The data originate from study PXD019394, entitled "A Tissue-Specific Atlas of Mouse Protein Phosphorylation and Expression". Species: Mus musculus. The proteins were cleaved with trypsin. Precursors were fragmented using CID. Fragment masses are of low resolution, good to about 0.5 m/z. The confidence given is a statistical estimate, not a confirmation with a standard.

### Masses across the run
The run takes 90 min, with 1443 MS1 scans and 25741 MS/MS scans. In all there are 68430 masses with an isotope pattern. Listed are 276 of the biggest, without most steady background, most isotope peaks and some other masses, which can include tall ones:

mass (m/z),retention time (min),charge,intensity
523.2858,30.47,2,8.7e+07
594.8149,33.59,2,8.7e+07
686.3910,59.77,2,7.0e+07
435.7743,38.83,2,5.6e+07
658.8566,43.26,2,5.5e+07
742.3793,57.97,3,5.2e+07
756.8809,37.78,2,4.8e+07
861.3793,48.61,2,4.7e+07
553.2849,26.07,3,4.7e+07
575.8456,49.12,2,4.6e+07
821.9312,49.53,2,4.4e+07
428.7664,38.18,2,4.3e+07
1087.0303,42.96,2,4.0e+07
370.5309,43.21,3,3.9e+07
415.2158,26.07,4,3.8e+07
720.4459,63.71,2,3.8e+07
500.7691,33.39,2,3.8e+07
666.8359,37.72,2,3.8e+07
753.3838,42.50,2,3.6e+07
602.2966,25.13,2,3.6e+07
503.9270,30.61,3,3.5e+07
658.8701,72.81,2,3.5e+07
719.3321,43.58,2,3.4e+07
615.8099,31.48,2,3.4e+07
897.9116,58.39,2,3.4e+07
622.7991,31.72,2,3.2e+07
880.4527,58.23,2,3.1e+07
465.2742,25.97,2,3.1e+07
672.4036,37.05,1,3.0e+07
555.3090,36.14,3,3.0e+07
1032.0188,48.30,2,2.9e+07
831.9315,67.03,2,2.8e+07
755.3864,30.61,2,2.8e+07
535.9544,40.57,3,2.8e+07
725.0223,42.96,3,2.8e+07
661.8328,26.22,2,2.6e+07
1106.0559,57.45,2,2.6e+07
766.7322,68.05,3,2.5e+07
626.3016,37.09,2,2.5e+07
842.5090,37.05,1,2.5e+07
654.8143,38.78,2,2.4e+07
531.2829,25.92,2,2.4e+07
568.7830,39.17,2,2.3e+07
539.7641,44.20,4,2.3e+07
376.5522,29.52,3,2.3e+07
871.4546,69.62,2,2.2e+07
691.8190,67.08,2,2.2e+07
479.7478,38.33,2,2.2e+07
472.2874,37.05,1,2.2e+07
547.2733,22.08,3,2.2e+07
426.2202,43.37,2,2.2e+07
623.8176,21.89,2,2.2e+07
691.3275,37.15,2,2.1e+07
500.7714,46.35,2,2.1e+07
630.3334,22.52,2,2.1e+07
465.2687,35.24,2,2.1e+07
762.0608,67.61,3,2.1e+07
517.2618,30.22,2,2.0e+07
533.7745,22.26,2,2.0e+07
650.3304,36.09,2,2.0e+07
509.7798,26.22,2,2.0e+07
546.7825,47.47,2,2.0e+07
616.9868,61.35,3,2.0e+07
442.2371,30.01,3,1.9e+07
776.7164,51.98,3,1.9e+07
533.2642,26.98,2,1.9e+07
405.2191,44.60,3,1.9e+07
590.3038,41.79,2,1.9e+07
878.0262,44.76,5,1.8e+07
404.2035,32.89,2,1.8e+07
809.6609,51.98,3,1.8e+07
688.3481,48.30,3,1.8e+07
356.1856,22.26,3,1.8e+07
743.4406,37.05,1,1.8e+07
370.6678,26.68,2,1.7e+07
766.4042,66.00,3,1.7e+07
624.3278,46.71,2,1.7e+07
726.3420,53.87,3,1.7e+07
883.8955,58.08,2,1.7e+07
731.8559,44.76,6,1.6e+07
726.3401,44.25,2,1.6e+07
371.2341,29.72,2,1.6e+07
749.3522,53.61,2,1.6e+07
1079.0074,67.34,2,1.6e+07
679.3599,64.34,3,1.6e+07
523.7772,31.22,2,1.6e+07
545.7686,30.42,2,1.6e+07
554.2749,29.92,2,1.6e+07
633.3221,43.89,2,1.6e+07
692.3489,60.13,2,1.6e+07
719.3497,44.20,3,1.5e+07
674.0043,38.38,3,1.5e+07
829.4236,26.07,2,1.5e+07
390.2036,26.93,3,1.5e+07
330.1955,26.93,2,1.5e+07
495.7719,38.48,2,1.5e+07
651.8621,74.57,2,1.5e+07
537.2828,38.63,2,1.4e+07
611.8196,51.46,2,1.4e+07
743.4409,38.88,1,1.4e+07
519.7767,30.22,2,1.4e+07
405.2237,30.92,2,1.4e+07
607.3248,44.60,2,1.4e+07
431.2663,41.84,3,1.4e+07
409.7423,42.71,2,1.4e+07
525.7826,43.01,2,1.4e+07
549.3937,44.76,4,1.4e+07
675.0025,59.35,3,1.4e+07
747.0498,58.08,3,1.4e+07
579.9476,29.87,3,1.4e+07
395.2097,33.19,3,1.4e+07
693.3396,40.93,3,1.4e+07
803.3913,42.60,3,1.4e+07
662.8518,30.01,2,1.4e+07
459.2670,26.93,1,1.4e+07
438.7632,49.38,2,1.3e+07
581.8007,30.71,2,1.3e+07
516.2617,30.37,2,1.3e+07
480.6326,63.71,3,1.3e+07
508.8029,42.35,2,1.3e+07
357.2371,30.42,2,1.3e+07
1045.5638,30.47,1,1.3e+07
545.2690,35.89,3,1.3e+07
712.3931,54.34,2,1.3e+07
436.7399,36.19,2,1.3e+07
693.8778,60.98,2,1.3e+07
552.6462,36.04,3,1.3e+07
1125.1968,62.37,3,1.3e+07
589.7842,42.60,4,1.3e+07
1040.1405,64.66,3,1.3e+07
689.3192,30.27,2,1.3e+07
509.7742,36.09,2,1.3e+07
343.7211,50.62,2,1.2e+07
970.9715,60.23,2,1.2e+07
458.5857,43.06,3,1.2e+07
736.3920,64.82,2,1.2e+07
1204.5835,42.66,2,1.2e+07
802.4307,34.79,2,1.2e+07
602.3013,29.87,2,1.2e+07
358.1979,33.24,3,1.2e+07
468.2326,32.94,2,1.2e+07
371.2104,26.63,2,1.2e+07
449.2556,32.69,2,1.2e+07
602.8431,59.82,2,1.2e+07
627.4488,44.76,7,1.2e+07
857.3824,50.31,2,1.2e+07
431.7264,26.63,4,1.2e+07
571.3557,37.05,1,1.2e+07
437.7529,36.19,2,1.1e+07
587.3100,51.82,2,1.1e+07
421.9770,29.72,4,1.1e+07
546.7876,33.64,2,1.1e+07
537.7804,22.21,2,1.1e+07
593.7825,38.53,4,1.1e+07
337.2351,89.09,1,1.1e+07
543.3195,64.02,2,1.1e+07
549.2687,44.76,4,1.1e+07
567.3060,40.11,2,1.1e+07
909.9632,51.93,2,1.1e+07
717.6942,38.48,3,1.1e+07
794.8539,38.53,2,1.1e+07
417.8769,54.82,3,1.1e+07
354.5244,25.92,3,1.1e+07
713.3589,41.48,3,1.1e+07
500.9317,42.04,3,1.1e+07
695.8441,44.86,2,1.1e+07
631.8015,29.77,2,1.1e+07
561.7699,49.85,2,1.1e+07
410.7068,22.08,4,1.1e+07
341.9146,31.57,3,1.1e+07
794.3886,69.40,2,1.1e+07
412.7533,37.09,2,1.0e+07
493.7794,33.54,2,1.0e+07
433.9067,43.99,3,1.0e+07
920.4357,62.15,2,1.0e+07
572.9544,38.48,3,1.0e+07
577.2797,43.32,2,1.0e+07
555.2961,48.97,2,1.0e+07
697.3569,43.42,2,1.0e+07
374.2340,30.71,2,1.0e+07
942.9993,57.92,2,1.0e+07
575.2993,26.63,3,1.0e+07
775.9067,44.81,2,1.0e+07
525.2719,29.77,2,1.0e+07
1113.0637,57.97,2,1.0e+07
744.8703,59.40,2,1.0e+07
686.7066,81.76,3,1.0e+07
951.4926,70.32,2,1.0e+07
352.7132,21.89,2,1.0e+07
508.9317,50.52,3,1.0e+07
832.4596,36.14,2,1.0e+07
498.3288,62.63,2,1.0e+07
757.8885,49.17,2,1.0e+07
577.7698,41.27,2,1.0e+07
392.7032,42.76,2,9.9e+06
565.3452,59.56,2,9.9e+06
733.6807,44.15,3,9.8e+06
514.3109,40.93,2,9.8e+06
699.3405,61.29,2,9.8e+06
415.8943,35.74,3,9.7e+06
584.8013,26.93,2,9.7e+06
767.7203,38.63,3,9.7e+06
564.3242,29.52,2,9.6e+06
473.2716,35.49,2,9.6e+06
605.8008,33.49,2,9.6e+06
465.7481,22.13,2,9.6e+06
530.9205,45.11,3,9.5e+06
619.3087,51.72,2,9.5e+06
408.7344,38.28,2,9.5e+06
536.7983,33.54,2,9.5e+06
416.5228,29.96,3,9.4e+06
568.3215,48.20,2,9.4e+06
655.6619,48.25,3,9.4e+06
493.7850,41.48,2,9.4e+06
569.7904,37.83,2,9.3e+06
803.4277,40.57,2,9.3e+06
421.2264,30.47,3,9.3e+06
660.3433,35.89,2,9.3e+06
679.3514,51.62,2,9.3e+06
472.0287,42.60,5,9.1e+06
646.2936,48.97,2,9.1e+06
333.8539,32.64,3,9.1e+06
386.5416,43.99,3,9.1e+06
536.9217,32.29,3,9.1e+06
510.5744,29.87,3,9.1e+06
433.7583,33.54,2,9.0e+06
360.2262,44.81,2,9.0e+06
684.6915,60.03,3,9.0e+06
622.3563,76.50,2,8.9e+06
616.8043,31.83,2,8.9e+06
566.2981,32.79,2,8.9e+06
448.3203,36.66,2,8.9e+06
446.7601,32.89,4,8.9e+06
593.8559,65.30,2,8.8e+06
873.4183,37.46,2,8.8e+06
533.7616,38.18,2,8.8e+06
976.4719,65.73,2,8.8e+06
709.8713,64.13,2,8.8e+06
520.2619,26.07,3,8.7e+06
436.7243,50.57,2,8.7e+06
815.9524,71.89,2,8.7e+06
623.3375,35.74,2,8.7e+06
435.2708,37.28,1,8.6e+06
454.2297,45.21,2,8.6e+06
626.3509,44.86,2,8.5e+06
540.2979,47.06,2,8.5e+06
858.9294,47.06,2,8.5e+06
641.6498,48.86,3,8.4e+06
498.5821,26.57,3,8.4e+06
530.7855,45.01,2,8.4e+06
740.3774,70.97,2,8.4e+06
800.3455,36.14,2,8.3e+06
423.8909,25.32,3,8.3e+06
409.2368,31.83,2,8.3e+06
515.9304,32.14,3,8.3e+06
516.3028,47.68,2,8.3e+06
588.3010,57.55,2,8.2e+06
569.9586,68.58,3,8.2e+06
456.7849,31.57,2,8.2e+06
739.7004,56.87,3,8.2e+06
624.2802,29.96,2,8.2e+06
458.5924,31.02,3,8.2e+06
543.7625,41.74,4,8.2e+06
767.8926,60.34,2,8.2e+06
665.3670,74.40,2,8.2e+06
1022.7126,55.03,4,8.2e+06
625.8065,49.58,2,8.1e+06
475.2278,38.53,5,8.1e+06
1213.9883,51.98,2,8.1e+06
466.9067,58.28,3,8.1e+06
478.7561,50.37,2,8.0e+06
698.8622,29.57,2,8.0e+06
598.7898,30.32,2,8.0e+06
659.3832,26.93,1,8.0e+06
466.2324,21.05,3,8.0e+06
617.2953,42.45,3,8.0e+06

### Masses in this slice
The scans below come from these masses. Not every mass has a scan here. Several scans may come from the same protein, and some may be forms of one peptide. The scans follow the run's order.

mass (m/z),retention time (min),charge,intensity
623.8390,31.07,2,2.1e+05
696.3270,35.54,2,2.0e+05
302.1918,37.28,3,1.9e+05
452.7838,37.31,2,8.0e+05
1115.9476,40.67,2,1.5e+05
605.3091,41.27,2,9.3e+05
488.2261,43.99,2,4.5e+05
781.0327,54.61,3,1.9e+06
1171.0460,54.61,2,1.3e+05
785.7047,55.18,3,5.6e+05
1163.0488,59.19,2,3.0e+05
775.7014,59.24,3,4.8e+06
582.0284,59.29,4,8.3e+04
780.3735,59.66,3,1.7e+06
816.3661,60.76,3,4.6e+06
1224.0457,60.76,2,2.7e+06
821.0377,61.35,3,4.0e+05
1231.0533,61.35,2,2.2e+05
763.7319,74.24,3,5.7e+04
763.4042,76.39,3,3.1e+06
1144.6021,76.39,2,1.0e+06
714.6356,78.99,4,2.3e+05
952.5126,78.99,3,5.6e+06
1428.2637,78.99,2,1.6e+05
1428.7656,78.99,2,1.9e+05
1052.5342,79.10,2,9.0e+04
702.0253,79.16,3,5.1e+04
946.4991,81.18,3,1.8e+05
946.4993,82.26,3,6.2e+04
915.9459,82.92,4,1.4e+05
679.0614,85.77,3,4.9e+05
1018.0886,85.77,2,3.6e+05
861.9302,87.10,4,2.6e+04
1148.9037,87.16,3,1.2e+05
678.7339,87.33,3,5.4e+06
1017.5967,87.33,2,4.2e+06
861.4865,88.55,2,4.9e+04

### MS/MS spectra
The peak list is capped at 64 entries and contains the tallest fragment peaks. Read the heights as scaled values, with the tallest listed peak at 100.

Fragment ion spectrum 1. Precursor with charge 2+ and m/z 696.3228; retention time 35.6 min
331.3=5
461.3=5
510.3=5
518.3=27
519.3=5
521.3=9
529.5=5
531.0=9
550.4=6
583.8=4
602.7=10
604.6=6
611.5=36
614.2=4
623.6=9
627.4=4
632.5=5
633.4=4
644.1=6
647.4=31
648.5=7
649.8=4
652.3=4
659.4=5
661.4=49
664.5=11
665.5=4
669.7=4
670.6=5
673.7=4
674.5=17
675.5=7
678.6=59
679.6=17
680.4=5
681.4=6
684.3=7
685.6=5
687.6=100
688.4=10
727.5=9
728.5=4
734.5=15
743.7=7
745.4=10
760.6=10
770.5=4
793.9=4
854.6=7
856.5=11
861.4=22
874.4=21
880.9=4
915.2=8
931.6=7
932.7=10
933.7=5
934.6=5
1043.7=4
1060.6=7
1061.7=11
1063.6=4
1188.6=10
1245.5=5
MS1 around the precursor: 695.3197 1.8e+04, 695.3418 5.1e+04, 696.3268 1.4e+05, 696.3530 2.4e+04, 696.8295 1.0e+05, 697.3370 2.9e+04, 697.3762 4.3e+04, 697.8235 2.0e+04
Top candidate: GIC[Carbamidomethyl]EATLEGEQGK
Estimated confidence: 0.99
Interpreted peaks:
y4: 461.3
y5: 518.3
y6: 647.4
y7: 760.6
y8: 861.4
y9: 932.7
y10: 1061.7
y11++: 611.5
b3: 331.3
b6: 632.5
b7: 745.4
b8: 874.4
b9: 931.6
b10: 1060.6
b11: 1188.6
b12: 1245.5
y10-H2O: 1043.7
b6-H2O: 614.2
b7-H2O: 727.5
b8-H2O: 856.5
prec-H2O++: 687.6
y5 iso1: 519.3
y6 iso1: 648.5
b7-H2O iso1: 728.5
y9 iso1: 933.7

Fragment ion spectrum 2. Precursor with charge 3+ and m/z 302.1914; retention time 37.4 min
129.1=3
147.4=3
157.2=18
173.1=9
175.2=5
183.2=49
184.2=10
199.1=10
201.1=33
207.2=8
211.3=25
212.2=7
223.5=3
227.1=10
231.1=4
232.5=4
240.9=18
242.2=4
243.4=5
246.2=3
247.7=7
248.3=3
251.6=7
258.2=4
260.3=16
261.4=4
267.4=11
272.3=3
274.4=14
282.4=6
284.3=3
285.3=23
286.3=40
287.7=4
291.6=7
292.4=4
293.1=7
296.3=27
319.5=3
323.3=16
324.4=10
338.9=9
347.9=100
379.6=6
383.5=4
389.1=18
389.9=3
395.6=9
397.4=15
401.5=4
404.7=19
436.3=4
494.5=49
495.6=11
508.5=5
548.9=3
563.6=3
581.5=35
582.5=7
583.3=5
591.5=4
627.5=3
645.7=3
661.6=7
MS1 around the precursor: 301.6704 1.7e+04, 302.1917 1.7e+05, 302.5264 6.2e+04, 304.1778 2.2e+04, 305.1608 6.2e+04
Top candidate: PLISPHIK
Estimated confidence: 0.99
Interpreted peaks:
y2: 260.3
y3: 397.4
y4: 494.5
y5: 581.5
y6++: 347.9
y7++: 404.7
b2: 211.3
b5: 508.5
b6++: 323.3
y6-H2O++: 338.9
y7-H2O++: 395.6
b6-H2O: 627.5
a2: 183.2
y4 iso1: 495.6
y5 iso1: 582.5

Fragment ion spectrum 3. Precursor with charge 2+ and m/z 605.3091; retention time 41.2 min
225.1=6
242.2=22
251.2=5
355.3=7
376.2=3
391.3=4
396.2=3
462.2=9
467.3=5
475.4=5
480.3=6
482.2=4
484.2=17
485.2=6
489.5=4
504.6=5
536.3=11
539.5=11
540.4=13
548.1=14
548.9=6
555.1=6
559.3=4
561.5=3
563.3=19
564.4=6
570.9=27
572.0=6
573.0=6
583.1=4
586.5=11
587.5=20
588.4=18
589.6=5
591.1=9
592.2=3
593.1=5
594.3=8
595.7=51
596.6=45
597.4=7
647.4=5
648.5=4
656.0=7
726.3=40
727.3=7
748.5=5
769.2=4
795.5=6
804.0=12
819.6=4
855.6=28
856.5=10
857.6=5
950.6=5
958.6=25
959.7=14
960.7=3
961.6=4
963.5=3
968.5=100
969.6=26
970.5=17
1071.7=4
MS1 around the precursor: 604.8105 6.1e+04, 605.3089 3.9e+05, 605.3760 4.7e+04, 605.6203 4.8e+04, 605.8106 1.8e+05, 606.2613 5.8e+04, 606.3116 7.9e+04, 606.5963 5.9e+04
Top candidate: LQLEYTATDR
Estimated confidence: 0.99
Interpreted peaks:
y3: 391.3
y4: 462.2
y5: 563.3
y6: 726.3
y7: 855.6
y8: 968.5
b2: 242.2
b3: 355.3
b4: 484.2
b5: 647.4
b6: 748.5
b7: 819.6
b2-NH3: 225.1
b4-NH3: 467.3
b4 iso1: 485.2
y5 iso1: 564.4
y6 iso1: 727.3
y7 iso1: 856.5
y8 iso1: 969.6

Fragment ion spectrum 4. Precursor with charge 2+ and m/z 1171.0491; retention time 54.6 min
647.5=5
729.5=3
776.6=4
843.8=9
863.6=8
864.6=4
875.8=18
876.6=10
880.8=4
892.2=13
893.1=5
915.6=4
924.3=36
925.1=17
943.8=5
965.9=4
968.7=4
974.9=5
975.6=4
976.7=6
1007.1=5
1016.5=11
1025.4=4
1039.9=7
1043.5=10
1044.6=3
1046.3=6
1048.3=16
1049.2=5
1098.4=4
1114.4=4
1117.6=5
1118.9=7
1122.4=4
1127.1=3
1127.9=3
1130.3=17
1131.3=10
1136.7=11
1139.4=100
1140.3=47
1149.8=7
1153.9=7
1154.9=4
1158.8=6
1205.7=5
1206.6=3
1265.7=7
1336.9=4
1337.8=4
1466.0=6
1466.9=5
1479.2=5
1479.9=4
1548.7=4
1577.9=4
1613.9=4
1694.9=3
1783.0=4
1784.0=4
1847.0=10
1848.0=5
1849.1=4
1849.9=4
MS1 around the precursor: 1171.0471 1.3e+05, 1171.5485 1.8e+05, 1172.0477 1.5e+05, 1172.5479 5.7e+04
Top candidate: FVFTPHM[Oxidation]EAEC[Carbamidomethyl]LSESTALQK
Estimated confidence: 0.99
Interpreted peaks:
y6: 647.5
y7: 776.6
y8: 863.6
y9: 976.7
y10: 1136.7
y11: 1265.7
y12: 1336.9
y15++: 875.8
y16: 1847.0
y16++: 924.3
y18++: 1048.3
b6: 729.5
b7: 876.6
b10: 1205.7
b14: 1694.9
a11: 1337.8
y8 iso1: 864.6
b10 iso1: 1206.6
y16 iso1: 1848.0

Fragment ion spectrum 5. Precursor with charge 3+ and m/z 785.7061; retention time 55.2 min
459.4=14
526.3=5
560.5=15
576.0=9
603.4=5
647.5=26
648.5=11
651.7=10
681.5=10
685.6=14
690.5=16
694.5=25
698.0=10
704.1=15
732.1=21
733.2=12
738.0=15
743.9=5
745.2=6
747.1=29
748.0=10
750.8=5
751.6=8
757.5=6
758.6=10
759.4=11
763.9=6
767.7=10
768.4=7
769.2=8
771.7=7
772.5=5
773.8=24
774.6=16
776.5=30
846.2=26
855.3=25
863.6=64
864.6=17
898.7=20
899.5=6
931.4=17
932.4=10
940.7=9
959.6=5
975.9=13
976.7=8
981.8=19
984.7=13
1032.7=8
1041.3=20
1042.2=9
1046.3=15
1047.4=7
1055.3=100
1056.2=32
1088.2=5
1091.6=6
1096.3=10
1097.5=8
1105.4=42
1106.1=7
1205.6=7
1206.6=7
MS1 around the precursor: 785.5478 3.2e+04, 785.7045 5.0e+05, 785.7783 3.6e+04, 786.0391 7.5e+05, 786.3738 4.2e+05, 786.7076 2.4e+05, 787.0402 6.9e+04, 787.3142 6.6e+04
Relative to scan 4, this peptide measures about 14.01 Da heavier. Recurring here: scan 4's b10, y6, y7 and y8. Moved by the same mass, divided by the ion's charge: that scan's y18++ to 1055.3.
Top candidate: FVFTPHM[Oxidation]EAEC[Propionamide]LSESTALQK
Estimated confidence: 0.90
Interpreted peaks:
y4: 459.4
y5: 560.5
y6: 647.5
y7: 776.5
y8: 863.6
y10++: 576.0
y17++: 981.8
y18++: 1055.3
y18+++: 704.1
b10: 1205.6
b10++: 603.4
b11++: 690.5
b12++: 747.1
b14++: 855.3
b15++: 898.7
b17++: 984.7
b18++: 1041.3
b19++: 1105.4
y7-NH3: 759.4
y9-NH3: 959.6
b11-H2O++: 681.5
b12-H2O++: 738.0
b14-H2O++: 846.2
y6 iso1: 648.5
y8 iso1: 864.6

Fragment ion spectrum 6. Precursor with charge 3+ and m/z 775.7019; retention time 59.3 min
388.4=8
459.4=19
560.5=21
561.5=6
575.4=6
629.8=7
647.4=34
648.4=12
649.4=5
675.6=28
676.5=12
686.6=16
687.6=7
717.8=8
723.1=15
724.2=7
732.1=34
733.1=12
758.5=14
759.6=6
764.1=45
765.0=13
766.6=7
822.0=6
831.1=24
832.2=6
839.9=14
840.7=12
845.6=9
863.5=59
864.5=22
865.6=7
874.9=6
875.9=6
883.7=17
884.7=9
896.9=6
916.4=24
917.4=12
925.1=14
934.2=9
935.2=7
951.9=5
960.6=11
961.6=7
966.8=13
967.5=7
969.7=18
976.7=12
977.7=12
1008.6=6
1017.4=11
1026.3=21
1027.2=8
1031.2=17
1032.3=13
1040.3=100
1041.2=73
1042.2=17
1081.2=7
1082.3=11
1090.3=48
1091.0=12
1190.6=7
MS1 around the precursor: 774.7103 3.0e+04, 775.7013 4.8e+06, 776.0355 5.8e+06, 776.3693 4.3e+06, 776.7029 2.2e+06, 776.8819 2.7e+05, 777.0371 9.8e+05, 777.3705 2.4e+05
Relative to scan 4, the neutral mass is about 16.00 Da lighter. The peaks in common include that scan's y6, y8 and y9. Shifted by that mass, divided by the ion's charge: scan 4's y16++ to 916.4, y18++ to 1040.3.
Top candidate: FVFTPHMEAEC[Carbamidomethyl]LSESTALQK
Estimated confidence: 0.99
Interpreted peaks:
y3: 388.4
y4: 459.4
y5: 560.5
y6: 647.4
y8: 863.5
y9: 976.7
y16++: 916.4
y17++: 966.8
y18++: 1040.3
b11++: 675.6
b12++: 732.1
b14++: 839.9
b15++: 883.7
b16++: 934.2
b17++: 969.7
b18++: 1026.3
b19++: 1090.3
y7-H2O: 758.5
y8-H2O: 845.6
y18-H2O++: 1031.2
b12-H2O++: 723.1
b14-H2O++: 831.1
b16-H2O++: 925.1
b17-H2O++: 960.6
y5 iso1: 561.5
y6 iso1: 648.4
y7-H2O iso1: 759.6
y8 iso1: 864.5

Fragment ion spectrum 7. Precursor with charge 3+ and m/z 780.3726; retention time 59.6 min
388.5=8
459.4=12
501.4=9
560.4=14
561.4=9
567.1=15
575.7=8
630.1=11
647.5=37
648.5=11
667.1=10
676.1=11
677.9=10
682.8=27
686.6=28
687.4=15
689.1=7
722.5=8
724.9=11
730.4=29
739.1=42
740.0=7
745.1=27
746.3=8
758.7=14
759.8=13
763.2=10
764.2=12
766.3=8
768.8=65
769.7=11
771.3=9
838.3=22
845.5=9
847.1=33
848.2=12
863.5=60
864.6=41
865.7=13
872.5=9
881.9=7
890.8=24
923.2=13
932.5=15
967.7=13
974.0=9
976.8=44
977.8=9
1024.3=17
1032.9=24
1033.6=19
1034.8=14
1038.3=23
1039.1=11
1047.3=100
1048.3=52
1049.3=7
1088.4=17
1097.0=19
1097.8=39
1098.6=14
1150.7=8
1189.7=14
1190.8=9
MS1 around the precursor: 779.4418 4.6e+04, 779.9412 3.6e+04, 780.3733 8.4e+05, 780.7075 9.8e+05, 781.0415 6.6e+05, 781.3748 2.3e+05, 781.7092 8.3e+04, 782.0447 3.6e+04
Compared with scan 6, the neutral mass is about 14.01 Da heavier. Recurring here: scan 6's y3, y4, y5, y6 and y8. Moved by the same mass, divided by the ion's charge: scan 6's b11++ to 682.8, b12++ to 739.1, b14++ to 847.1, b15++ to 890.8, y16++ to 923.2.
Top candidate: FVFTPHMEAEC[Propionamide]LSESTALQK
Estimated confidence: 0.90
Interpreted peaks:
y3: 388.5
y4: 459.4
y5: 560.4
y6: 647.5
y8: 863.5
y10: 1150.7
y10++: 575.7
y12++: 676.1
y16++: 923.2
y18++: 1047.3
b10: 1189.7
b11++: 682.8
b12++: 739.1
b14++: 847.1
b15++: 890.8
y8-H2O: 845.5
b17-H2O++: 967.7
b18-H2O++: 1024.3
b17++ or y9: 976.8
y19++ or b19++: 1097.0
y6 iso1: 648.5
y8 iso1: 864.6
b10 iso1: 1190.8

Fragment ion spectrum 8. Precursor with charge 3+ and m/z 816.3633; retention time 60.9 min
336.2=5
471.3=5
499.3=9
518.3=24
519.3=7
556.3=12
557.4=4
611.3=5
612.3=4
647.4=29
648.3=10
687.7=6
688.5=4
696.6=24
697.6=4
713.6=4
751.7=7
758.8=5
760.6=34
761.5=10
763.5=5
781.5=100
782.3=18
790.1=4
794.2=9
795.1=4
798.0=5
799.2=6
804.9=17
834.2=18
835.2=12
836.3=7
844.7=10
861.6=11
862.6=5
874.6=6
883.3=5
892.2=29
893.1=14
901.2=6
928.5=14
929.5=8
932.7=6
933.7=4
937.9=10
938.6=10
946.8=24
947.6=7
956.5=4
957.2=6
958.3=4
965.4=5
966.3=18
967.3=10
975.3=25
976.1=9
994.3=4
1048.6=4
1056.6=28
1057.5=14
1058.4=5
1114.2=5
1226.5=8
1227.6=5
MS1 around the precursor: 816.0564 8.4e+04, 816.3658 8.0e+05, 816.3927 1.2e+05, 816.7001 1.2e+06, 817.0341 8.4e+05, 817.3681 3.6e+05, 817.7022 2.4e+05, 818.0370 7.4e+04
Compared with scan 1, this peptide measures about 1055.44 Da heavier. Shared peaks include that scan's y5, y6, y8, y9 and y11++.
Top candidate: GYDYGPQFQGIC[Carbamidomethyl]EATLEGEQGK
Estimated confidence: 0.99
Interpreted peaks:
y5: 518.3
y6: 647.4
y8: 861.6
y9: 932.7
y11++: 611.3
y13++: 696.6
y15++: 834.2
y17++: 946.8
y18++: 975.3
b3: 336.2
b4: 499.3
b5: 556.3
b7: 781.5
b8: 928.5
b11: 1226.5
b14++: 794.2
b15++: 844.7
b16++: 901.2
b18++: 994.3
b7-H2O: 763.5
b16-H2O++: 892.2
a4: 471.3
y7 or y14++: 760.6
b9 or y19++: 1056.6
y5 iso1: 519.3
b5 iso1: 557.4
y6 iso1: 648.3
y8 iso1: 862.6
b8 iso1: 929.5
y9 iso1: 933.7
b11 iso1: 1227.6

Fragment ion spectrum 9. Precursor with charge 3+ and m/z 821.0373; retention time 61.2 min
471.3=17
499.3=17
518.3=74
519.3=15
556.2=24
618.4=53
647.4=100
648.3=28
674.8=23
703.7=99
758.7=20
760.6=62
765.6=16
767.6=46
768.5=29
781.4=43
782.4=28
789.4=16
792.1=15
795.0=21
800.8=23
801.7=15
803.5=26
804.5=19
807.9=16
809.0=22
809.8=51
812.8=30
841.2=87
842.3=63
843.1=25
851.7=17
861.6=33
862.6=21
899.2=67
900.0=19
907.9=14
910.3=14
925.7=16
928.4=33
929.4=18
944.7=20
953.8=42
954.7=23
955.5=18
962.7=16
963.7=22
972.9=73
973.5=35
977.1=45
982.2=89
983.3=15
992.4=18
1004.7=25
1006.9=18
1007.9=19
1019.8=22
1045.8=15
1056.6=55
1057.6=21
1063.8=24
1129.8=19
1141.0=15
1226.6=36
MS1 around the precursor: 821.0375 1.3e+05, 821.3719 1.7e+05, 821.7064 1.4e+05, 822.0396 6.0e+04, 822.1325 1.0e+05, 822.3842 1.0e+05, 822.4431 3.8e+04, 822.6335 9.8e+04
Against scan 8, the neutral mass is about 14.02 Da heavier. Recurring here: that scan's b4, b5, b7, b8, b11, y5, y6 and y8. Moved by the same mass, divided by the ion's charge: scan 8's b14++ to 800.8, b15++ to 851.7, b16++ to 907.9, y11++ to 618.4, y13++ to 703.7.
Top candidate: GYDYGPQFQGIC[Propionamide]EATLEGEQGK
Estimated confidence: 0.70
Interpreted peaks:
y5: 518.3
y6: 647.4
y7: 760.6
y8: 861.6
y11++: 618.4
y12++: 674.8
y13++: 703.7
y14++: 767.6
y15++: 841.2
y17++: 953.8
y18++: 982.2
y19++: 1063.8
b4: 499.3
b5: 556.2
b7: 781.4
b8: 928.4
b9: 1056.6
b11: 1226.6
b13++: 765.6
b14++: 800.8
b15++: 851.7
b16++: 907.9
b17++: 972.9
b20++: 1129.8
b14-H2O++: 792.1
b16-H2O++: 899.2
b17-H2O++: 963.7
y5 iso1: 519.3
y6 iso1: 648.3
b7 iso1: 782.4
y8 iso1: 862.6
b8 iso1: 929.4
b9 iso1: 1057.6

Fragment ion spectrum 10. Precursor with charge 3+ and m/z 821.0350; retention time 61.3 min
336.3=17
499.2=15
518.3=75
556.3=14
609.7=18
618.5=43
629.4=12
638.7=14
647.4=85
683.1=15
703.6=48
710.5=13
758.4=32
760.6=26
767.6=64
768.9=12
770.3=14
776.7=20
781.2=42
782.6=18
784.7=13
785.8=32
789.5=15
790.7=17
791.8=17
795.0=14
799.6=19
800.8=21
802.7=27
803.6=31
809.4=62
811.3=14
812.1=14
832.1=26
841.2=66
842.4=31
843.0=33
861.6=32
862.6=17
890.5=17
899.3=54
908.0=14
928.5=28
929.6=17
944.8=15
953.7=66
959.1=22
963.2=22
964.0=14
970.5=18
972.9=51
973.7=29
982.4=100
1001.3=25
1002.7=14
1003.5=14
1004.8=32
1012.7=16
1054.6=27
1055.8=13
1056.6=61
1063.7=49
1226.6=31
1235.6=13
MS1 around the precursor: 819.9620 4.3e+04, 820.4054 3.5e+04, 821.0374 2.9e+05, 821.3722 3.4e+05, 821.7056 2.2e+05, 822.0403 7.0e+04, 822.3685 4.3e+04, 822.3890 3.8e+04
Relative to scan 8, the neutral mass is about 14.02 Da heavier. The peaks in common include that scan's b4, b5, b7, b8, b11, y5, y6 and y8. Moved by the same mass, divided by the ion's charge: that scan's b14++ to 800.8, b16++ to 908.0, b18++ to 1001.3, y11++ to 618.5, y13++ to 703.6.
Top candidate: GYDYGPQFQGIC[Propionamide]EATLEGEQGK
Estimated confidence: 0.60
Interpreted peaks:
y5: 518.3
y6: 647.4
y7: 760.6
y8: 861.6
y11: 1235.6
y11++: 618.5
y13++: 703.6
y14++: 767.6
y15++: 841.2
y17++: 953.7
y18++: 982.4
y19++: 1063.7
b3: 336.3
b4: 499.2
b5: 556.3
b7: 781.2
b8: 928.5
b11: 1226.6
b14++: 800.8
b16++: 908.0
b17++: 972.9
b18++: 1001.3
y6-H2O: 629.4
b15-H2O++: 842.4
b16-H2O++: 899.3
b9 or b19-H2O++: 1056.6
y8 iso1: 862.6
b8 iso1: 929.6

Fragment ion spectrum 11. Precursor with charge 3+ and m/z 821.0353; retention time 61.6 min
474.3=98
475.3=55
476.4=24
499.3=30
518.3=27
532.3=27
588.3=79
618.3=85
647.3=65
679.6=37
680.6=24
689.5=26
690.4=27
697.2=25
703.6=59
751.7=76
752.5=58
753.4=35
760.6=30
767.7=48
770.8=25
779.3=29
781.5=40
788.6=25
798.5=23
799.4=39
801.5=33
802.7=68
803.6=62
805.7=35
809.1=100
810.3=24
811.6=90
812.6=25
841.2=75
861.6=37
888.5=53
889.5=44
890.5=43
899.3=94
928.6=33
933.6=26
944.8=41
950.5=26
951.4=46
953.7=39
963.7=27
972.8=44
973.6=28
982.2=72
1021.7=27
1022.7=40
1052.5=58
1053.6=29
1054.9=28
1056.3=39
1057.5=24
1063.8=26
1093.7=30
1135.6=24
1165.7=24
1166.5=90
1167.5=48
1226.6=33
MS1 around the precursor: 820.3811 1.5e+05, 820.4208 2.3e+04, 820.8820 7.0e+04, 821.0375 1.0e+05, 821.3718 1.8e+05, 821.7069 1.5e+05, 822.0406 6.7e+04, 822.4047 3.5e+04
Against scan 8, this peptide measures about 14.02 Da heavier. Recurring here: scan 8's b4, b8, b11, y5, y6 and y8. Shifted by that mass, divided by the ion's charge: scan 8's y11++ to 618.3, y13++ to 703.6, y15++ to 841.2, y17++ to 953.7, y18++ to 982.2.
Top candidate: GYDYGPQFQGIC[Carbamidomethyl]E[Methyl]ATLEGEQGK
Estimated confidence: 0.85
Interpreted peaks:
y5: 518.3
y6: 647.3
y7: 760.6
y8: 861.6
y11++: 618.3
y13++: 703.6
y14++: 767.7
y15++: 841.2
y17++: 953.7
y18++: 982.2
y19++: 1063.8
b4: 499.3
b8: 928.6
b11: 1226.6
b17++: 972.8
b17-H2O++: 963.7

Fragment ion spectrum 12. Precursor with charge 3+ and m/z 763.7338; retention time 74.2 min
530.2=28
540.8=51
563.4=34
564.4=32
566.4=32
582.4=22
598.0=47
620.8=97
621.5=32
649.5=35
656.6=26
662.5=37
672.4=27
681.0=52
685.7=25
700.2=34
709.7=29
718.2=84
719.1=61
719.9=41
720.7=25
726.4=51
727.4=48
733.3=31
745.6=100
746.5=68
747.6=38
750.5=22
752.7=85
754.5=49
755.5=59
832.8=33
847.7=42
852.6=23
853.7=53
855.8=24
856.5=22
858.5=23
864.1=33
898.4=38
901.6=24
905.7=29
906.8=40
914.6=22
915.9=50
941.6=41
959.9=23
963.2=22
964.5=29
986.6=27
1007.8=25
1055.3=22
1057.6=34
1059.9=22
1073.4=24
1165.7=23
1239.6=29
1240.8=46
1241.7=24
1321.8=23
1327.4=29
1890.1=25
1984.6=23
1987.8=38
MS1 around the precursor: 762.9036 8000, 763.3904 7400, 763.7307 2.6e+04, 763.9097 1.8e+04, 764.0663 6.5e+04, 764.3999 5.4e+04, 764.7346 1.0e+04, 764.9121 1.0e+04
Top candidate: IPALLN[Deamidated]TQPMLQLEYTATDR
Estimated confidence: 0.45
Alternatives: IPALLNTQ[Deamidated]PMLQLEYTATDR - 0.20
Interpreted peaks for the leading candidate:
y5: 563.4
y6: 726.4
b8: 852.6
b10++: 540.8
b12: 1321.8
b13++: 718.2
b15++: 864.1
b16++: 914.6
b16-H2O++: 905.7

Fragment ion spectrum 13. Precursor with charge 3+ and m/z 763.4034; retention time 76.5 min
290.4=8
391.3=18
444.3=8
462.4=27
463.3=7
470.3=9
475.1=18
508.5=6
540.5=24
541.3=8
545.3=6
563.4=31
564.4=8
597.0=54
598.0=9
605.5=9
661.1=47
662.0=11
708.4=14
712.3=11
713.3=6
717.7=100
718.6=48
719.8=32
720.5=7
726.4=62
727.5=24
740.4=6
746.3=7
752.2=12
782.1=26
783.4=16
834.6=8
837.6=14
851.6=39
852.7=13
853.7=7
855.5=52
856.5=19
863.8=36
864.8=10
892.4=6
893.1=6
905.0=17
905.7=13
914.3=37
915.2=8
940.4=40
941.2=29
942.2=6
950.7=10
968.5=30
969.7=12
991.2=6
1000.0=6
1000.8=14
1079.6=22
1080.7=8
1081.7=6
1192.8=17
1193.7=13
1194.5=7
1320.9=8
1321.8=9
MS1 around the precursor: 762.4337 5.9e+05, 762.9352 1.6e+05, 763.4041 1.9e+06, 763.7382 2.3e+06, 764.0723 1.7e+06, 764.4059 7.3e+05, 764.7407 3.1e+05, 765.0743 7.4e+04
Against scan 3, this peptide measures about 1078.58 Da heavier. Recurring here: scan 3's y3, y4, y5, y6, y7 and y8. Moved by the same mass: scan 3's b2 to 1320.9 (b12 here).
Top candidate: IPALLNTQPMLQLEYTATDR
Estimated confidence: 0.99
Interpreted peaks:
y2: 290.4
y3: 391.3
y4: 462.4
y5: 563.4
y6: 726.4
y7: 855.5
y8: 968.5
b5: 508.5
b8: 851.6
b10: 1079.6
b10++: 540.5
b11: 1192.8
b11++: 597.0
b12: 1320.9
b12++: 661.1
b13++: 717.7
b14++: 782.1
b15++: 863.8
b16++: 914.3
b18++: 1000.0
y4-H2O: 444.3
y5-H2O: 545.3
b18-H2O++: 991.2
y10++ or b6-NH3: 605.5
y6-H2O or b13-H2O++: 708.4
y4 iso1: 463.3
y5 iso1: 564.4
y6 iso1: 727.5
b8 iso1: 852.7
y7 iso1: 856.5
y8 iso1: 969.7
b10 iso1: 1080.7
b11 iso1: 1193.7

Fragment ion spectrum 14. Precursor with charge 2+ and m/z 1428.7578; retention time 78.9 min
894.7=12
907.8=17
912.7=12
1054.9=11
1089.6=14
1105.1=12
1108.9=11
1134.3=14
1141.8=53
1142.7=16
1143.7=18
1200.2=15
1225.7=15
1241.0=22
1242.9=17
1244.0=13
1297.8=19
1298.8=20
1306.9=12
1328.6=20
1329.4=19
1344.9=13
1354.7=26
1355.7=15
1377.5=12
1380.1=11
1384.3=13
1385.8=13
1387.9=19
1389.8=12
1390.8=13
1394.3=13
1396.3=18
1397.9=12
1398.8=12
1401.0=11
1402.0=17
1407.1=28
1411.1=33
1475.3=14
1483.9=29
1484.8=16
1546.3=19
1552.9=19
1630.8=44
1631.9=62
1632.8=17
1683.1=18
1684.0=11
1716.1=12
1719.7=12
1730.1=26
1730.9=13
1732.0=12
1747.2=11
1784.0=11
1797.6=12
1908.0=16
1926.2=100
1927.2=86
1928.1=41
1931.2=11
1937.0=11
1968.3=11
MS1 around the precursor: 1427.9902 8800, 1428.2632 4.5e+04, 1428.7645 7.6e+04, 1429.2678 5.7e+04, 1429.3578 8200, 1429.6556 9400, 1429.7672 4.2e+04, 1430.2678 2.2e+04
Top candidate: SLGLSLEETPVVFEN[Deamidated]VSFHQATILPK
Estimated confidence: 0.85
Interpreted peaks:
y8: 907.8
y9: 1054.9
y10: 1141.8
y11: 1241.0
y14: 1631.9
y17: 1927.2
b12: 1225.7
b16: 1716.1
b9-H2O: 912.7
b11-H2O: 1108.9
b14-H2O: 1483.9
y20++ or b21++: 1143.7
y10 iso1: 1142.7
y14 iso1: 1632.8
y17 iso1: 1928.1

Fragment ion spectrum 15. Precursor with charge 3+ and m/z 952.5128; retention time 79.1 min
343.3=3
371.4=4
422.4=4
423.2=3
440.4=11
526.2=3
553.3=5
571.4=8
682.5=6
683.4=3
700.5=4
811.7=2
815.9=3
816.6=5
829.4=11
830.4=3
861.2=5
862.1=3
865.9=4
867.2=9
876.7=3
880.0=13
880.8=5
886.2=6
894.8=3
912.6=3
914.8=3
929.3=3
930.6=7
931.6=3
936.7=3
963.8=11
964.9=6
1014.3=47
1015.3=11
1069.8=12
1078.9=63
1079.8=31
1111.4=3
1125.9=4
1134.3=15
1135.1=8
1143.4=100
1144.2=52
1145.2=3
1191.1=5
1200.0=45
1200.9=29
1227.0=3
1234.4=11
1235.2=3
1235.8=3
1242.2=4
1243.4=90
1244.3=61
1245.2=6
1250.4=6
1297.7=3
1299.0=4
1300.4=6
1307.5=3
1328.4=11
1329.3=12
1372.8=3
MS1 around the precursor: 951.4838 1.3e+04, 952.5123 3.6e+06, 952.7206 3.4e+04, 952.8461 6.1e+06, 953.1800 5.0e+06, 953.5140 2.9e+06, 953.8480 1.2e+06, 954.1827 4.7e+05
Top candidate: SLGLSLEETPVVFENVSFHQATILPK
Estimated confidence: 0.99
Interpreted peaks:
y14++: 815.9
y17++: 963.8
y18++: 1014.3
y19++: 1078.9
y21++: 1200.0
y22++: 1243.4
y23+++: 867.2
y24++: 1328.4
b4: 371.4
b7: 700.5
b8: 829.4
b9: 930.6
b13: 1372.8
b23++: 1250.4
y19-H2O++: 1069.8
y22-H2O++: 1234.4
y24-H2O+++: 880.0
b5-H2O: 440.4
b7-H2O: 682.5
y5 or b6: 571.4
b21-H2O++ or y20-H2O++: 1134.3
y20++ or b21++: 1143.4
b7-H2O iso1: 683.4
b8 iso1: 830.4
b9 iso1: 931.6

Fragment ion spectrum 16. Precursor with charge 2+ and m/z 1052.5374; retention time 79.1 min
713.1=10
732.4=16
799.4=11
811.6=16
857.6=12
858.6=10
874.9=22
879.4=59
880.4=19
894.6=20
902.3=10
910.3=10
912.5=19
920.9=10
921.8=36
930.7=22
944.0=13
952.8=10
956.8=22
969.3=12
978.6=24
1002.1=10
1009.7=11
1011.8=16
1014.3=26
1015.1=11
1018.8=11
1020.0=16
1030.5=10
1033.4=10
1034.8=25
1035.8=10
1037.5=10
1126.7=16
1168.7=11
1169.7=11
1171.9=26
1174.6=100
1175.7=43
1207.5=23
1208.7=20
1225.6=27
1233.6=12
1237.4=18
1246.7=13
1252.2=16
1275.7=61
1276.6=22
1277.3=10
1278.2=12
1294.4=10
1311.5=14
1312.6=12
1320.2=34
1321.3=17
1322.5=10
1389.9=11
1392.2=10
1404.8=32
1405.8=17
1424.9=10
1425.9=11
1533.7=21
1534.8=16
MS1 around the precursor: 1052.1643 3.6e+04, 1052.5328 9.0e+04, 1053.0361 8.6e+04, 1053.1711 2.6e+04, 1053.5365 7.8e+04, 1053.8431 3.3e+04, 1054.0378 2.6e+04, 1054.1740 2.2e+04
Top candidate: SLGLSLEETPVVFENVSFH
Estimated confidence: 0.90
Interpreted peaks:
y6: 732.4
y7: 879.4
y8: 978.6
y10: 1174.6
y11: 1275.7
y12: 1404.8
y13: 1533.7
b11: 1126.7
b9-H2O: 912.5
y7 iso1: 880.4
y10 iso1: 1175.7
y11 iso1: 1276.6
y12 iso1: 1405.8
y13 iso1: 1534.8

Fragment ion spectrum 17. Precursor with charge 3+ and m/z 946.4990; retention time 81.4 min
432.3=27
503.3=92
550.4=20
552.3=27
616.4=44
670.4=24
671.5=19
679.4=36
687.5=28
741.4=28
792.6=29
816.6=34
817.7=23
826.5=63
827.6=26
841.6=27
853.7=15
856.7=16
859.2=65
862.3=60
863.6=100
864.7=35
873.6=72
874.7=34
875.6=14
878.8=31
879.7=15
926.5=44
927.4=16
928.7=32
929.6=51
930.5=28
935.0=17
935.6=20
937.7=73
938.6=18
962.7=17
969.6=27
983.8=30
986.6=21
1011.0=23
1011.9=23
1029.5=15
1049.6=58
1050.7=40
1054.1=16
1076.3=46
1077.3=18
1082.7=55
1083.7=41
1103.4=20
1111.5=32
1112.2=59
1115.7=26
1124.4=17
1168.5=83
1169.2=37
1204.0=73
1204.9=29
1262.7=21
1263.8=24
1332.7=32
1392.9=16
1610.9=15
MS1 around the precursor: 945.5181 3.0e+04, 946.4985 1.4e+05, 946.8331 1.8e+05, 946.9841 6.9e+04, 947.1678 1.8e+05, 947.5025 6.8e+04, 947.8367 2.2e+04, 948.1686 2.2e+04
Top candidate: LLAAAC[Carbamidomethyl]QLQLN[Deamidated]GNLQLELGEALAQER
Estimated confidence: 0.65
Alternatives: LLAAAC[Carbamidomethyl]QLQLNGN[Deamidated]LQLELGEALAQER - 0.15
Interpreted peaks for the leading candidate:
y3: 432.3
y4: 503.3
y5: 616.4
y6: 687.5
y7: 816.6
y8: 873.6
y9: 986.6
y10: 1115.7
y14++: 792.6
y16++: 878.8
y17++: 935.0
b8: 841.6
b9: 969.6
b10: 1082.7
b14++: 741.4
b16++: 862.3
b17++: 926.5
b20++: 1076.3
b21++: 1111.5
b22++: 1168.5
b23++: 1204.0
y7 iso1: 817.7
y8 iso1: 874.7
b10 iso1: 1083.7

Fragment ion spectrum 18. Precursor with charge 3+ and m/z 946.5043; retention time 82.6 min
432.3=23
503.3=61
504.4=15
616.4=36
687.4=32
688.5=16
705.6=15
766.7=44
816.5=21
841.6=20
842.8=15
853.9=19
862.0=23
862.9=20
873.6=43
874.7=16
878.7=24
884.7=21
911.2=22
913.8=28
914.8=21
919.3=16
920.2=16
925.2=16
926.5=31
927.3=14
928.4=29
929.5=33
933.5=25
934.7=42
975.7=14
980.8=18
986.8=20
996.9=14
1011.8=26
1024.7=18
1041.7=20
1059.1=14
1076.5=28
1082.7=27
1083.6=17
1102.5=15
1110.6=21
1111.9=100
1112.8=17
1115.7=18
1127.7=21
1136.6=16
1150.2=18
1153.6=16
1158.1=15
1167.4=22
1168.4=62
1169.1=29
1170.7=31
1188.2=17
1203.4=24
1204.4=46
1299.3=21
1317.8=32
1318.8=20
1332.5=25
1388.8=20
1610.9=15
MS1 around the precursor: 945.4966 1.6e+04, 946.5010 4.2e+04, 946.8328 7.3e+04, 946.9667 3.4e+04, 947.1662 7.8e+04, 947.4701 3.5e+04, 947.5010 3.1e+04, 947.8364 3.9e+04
Top candidate: LLAAAC[Carbamidomethyl]QLQLN[Deamidated]GNLQLELGEALAQER
Estimated confidence: 0.55
Alternatives: LLAAAC[Carbamidomethyl]QLQLNGN[Deamidated]LQLELGEALAQER - 0.20; LLAAAC[Carbamidomethyl]QLQLNGNLQ[Deamidated]LELGEALAQER - 0.10
Interpreted peaks for the leading candidate:
y3: 432.3
y4: 503.3
y5: 616.4
y6: 687.4
y7: 816.5
y8: 873.6
y9: 986.8
y10: 1115.7
y16++: 878.7
b8: 841.6
b10: 1082.7
b16++: 862.0
b17++: 926.5
b19++: 1011.8
b20++: 1076.5
b21++: 1111.9
b22++: 1168.4
b25++: 1332.5
y20-H2O++: 1110.6
y4 iso1: 504.4
y6 iso1: 688.5
y8 iso1: 874.7
b10 iso1: 1083.6

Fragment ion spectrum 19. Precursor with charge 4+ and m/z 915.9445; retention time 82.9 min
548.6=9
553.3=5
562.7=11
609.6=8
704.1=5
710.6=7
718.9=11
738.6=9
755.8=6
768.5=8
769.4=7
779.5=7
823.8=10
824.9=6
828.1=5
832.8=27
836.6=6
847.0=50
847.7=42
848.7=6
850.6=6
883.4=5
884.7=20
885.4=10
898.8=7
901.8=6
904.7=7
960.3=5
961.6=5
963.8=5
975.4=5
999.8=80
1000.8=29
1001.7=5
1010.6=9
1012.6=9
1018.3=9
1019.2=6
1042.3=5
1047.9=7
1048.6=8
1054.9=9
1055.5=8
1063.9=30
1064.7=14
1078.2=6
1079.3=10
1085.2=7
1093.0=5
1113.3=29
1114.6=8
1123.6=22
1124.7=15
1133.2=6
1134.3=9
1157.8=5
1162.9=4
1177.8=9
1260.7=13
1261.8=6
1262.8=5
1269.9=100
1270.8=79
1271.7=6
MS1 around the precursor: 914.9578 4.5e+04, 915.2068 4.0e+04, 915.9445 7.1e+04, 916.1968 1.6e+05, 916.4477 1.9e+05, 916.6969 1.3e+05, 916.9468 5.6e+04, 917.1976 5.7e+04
Top candidate: GHALGETLAC[Carbamidomethyl]LPSEVQPAPSLLSQEEWESLFSR with a sodium ion in place of a proton (+21.982 Da); the site is not settled
Estimated confidence: 0.40
Interpreted peaks:
y5: 609.6
y6: 738.6
y17++: 999.8
y18++: 1063.9
y20++: 1177.8
y22++: 1269.9
b8: 779.5
b9: 850.6
b10: 1010.6
b11: 1123.6
b11++: 562.7
b14++: 718.9
b15++: 768.5
b16++: 832.8
y13++ or b16-H2O++: 823.8
b11 iso1: 1124.7

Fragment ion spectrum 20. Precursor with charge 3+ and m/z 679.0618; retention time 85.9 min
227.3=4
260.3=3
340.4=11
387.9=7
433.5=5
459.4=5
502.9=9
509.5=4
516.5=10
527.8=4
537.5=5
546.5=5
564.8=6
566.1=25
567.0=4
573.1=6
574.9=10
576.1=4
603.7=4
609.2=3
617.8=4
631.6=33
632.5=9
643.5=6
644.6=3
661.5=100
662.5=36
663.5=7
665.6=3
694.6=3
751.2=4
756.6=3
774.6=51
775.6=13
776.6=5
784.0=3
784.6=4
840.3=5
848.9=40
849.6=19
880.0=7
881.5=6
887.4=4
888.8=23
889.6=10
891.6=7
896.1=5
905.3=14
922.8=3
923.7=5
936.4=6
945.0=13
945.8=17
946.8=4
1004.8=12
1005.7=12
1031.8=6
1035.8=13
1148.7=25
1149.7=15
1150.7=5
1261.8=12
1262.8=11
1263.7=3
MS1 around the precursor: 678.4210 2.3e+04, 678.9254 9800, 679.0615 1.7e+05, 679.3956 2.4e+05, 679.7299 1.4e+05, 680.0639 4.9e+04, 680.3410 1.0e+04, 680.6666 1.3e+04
Top candidate: LLLPEDPLISGLLN[Deamidated]SQALK
Estimated confidence: 0.95
Interpreted peaks:
y2: 260.3
y4: 459.4
y6: 661.5
y7: 774.6
y7++: 387.9
y10: 1031.8
y10++: 516.5
y11++: 573.1
y16++: 848.9
y17++: 905.3
b2: 227.3
b3: 340.4
b8: 891.6
b9: 1004.8
b9++: 502.9
b11: 1148.7
b11++: 574.9
b12: 1261.8
b12++: 631.6
b17++: 888.8
y6-H2O: 643.5
y7-H2O: 756.6
b10-H2O++: 537.5
b11-H2O++: 566.1
y6-H2O iso1: 644.6
y6 iso1: 662.5
y7 iso1: 775.6
b11 iso1: 1149.7
b12 iso1: 1262.8

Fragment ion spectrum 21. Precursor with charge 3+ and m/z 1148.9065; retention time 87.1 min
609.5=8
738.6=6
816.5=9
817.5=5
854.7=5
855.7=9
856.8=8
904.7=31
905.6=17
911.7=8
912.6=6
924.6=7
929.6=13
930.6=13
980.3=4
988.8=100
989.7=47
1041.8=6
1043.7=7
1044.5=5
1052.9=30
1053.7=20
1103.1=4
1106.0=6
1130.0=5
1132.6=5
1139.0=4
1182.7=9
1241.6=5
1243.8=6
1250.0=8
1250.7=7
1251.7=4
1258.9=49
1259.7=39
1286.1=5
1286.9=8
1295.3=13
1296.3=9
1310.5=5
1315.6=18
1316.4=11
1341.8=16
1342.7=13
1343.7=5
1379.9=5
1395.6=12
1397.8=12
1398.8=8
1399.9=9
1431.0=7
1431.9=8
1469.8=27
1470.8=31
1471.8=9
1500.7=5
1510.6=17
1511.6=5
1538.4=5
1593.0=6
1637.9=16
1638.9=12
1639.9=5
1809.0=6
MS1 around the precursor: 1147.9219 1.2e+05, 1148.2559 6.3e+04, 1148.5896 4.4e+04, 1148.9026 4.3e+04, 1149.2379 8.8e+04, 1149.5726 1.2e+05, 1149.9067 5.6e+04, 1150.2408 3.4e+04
Top candidate: ALGETLAC[Carbamidomethyl]LPSEVQPAPSLLSQEEWESLFSR
Estimated confidence: 0.99
Interpreted peaks:
y5: 609.5
y6: 738.6
y7: 924.6
y9: 1182.7
y11: 1397.8
y15++: 904.7
y17++: 988.8
y18++: 1052.9
y22++: 1258.9
y23++: 1315.6
y24++: 1395.6
y25++: 1431.0
b8: 816.5
b9: 929.6
b13: 1341.8
b14: 1469.8
b16: 1637.9
y18-H2O++: 1043.7
b8 iso1: 817.5
b13 iso1: 1342.7
y11 iso1: 1398.8
b14 iso1: 1470.8
b16 iso1: 1638.9

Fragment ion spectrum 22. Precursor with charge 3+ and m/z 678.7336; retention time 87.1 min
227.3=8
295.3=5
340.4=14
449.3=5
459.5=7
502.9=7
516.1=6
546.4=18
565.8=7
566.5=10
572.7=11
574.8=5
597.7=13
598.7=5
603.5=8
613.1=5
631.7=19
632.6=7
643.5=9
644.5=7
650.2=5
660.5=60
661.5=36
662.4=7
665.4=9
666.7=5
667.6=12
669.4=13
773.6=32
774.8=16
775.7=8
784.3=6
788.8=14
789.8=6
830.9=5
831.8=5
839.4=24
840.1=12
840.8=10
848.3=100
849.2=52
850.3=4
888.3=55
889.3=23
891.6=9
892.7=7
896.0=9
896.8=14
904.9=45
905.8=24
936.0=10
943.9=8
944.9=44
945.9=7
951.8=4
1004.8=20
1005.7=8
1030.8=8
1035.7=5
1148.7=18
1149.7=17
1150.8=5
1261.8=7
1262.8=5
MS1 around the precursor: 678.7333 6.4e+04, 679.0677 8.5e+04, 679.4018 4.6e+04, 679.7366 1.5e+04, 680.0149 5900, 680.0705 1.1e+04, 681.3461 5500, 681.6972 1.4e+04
Compared with scan 20, the neutral mass is about 0.98 Da lighter. The peaks in common include that scan's b9++, b11, b12, b12++, y4, y10++, y11++ and y17++.
Top candidate: LLLPEDPLISGLLNSQALK
Estimated confidence: 0.99
Interpreted peaks:
y4: 459.5
y5: 546.4
y6: 660.5
y7: 773.6
y10: 1030.8
y10++: 516.1
y11++: 572.7
y16++: 848.3
y17++: 904.9
b2: 227.3
b3: 340.4
b5: 566.5
b8: 891.6
b9: 1004.8
b9++: 502.9
b11: 1148.7
b12: 1261.8
b12++: 631.7
b15++: 788.8
b17++: 888.3
b18++: 944.9
y6-NH3: 643.5
y7 iso1: 774.8
b9 iso1: 1005.7
b12 iso1: 1262.8

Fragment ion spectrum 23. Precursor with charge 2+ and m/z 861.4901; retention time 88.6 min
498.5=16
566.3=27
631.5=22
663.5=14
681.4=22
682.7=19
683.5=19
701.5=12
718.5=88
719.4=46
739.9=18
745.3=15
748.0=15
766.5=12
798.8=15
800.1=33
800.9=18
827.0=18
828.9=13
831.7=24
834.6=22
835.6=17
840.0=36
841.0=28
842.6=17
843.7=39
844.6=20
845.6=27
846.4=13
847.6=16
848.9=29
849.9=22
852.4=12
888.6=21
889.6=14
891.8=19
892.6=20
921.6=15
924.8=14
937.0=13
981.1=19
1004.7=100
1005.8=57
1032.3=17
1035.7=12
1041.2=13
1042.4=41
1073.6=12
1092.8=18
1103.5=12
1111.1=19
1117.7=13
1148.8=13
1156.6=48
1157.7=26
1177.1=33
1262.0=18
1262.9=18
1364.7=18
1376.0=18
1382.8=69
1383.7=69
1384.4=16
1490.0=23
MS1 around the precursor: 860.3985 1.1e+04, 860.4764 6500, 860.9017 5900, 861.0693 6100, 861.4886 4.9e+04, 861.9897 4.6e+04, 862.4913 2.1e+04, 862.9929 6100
Against scan 22, this peptide measures about 312.21 Da lighter. The peaks in common include scan 22's b5, b9, b11 and b12. Moved by the same mass: scan 22's y10 to 718.5 (y7 here).
Top candidate: LLLPEDPLISGLLNSQ
Estimated confidence: 0.99
Interpreted peaks:
y6: 631.5
y7: 718.5
y11: 1156.6
y13: 1382.8
b5: 566.3
b6: 681.4
b9: 1004.7
b11: 1148.8
b12: 1262.0
y7-NH3: 701.5
b6-H2O: 663.5
b10-H2O: 1073.6
y7 iso1: 719.4
b9 iso1: 1005.8
y11 iso1: 1157.7
b12 iso1: 1262.9
y13 iso1: 1383.7

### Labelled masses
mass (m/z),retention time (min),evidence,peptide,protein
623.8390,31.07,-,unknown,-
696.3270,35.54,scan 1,GIC[Carbamidomethyl]EATLEGEQGK,Fasn
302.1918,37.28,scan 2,PLISPHIK,Fasn
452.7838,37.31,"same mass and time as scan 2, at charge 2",PLISPHIK,Fasn
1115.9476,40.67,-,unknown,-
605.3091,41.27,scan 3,LQLEYTATDR,Fasn
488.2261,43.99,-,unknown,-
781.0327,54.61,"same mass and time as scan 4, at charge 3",FVFTPHM[Oxidation]EAEC[Carbamidomethyl]LSESTALQK,Fasn
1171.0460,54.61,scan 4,FVFTPHM[Oxidation]EAEC[Carbamidomethyl]LSESTALQK,Fasn
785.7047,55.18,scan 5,FVFTPHM[Oxidation]EAEC[Propionamide]LSESTALQK,Fasn
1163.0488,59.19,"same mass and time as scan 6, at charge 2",FVFTPHMEAEC[Carbamidomethyl]LSESTALQK,Fasn
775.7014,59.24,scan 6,FVFTPHMEAEC[Carbamidomethyl]LSESTALQK,Fasn
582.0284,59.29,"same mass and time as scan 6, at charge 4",FVFTPHMEAEC[Carbamidomethyl]LSESTALQK,Fasn
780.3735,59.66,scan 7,FVFTPHMEAEC[Propionamide]LSESTALQK,Fasn
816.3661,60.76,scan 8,GYDYGPQFQGIC[Carbamidomethyl]EATLEGEQGK,Fasn
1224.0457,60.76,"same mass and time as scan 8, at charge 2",GYDYGPQFQGIC[Carbamidomethyl]EATLEGEQGK,Fasn
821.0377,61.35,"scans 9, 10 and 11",GYDYGPQFQGIC[Carbamidomethyl]E[Methyl]ATLEGEQGK,Fasn
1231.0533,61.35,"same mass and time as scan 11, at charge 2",GYDYGPQFQGIC[Carbamidomethyl]E[Methyl]ATLEGEQGK,Fasn
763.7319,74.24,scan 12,IPALLN[Deamidated]TQPMLQLEYTATDR (only a guess),"Fasn, if the peptide is right"
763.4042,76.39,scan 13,IPALLNTQPMLQLEYTATDR,Fasn
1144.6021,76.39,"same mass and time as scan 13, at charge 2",IPALLNTQPMLQLEYTATDR,Fasn
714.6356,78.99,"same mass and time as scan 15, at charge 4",SLGLSLEETPVVFENVSFHQATILPK,Fasn
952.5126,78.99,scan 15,SLGLSLEETPVVFENVSFHQATILPK,Fasn
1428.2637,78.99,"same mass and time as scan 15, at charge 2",SLGLSLEETPVVFENVSFHQATILPK,Fasn
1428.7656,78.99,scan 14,SLGLSLEETPVVFEN[Deamidated]VSFHQATILPK,Fasn
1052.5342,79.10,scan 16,SLGLSLEETPVVFENVSFH,Fasn
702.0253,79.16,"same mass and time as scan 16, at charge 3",SLGLSLEETPVVFENVSFH,Fasn
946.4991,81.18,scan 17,LLAAAC[Carbamidomethyl]QLQLN[Deamidated]GNLQLELGEALAQER (uncertain),"Fasn, if the peptide is right"
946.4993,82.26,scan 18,LLAAAC[Carbamidomethyl]QLQLN[Deamidated]GNLQLELGEALAQER (uncertain),"Fasn, if the peptide is right"
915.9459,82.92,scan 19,"GHALGETLAC[Carbamidomethyl]LPSEVQPAPSLLSQEEWESLFSR, carrying a sodium ion in place of a proton (+21.982 Da) at an undetermined site (only a guess)","Fasn, if the peptide is right"
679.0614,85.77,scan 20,LLLPEDPLISGLLN[Deamidated]SQALK,Fasn
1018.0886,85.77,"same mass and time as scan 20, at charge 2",LLLPEDPLISGLLN[Deamidated]SQALK,Fasn
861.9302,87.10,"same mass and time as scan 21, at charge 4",ALGETLAC[Carbamidomethyl]LPSEVQPAPSLLSQEEWESLFSR,Fasn
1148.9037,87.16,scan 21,ALGETLAC[Carbamidomethyl]LPSEVQPAPSLLSQEEWESLFSR,Fasn
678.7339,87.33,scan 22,LLLPEDPLISGLLNSQALK,Fasn
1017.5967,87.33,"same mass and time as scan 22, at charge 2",LLLPEDPLISGLLNSQALK,Fasn
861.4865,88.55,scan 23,LLLPEDPLISGLLNSQ,Fasn

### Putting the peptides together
- Scans 1, 2, 3, 4, 5, 6, 7, 8, 11, 13, 14, 15, 16, 20, 21, 22 and 23: 11 peptides of Fatty acid synthase (Fasn, P19096). These scans cover residues 828-835, 902-927, 999-1020, 1118-1137, 1202-1220, 1251-1270 and 1347-1377 of its 2504 residues. Scans 9, 10, 12, 17, 18 and 19 may belong here too.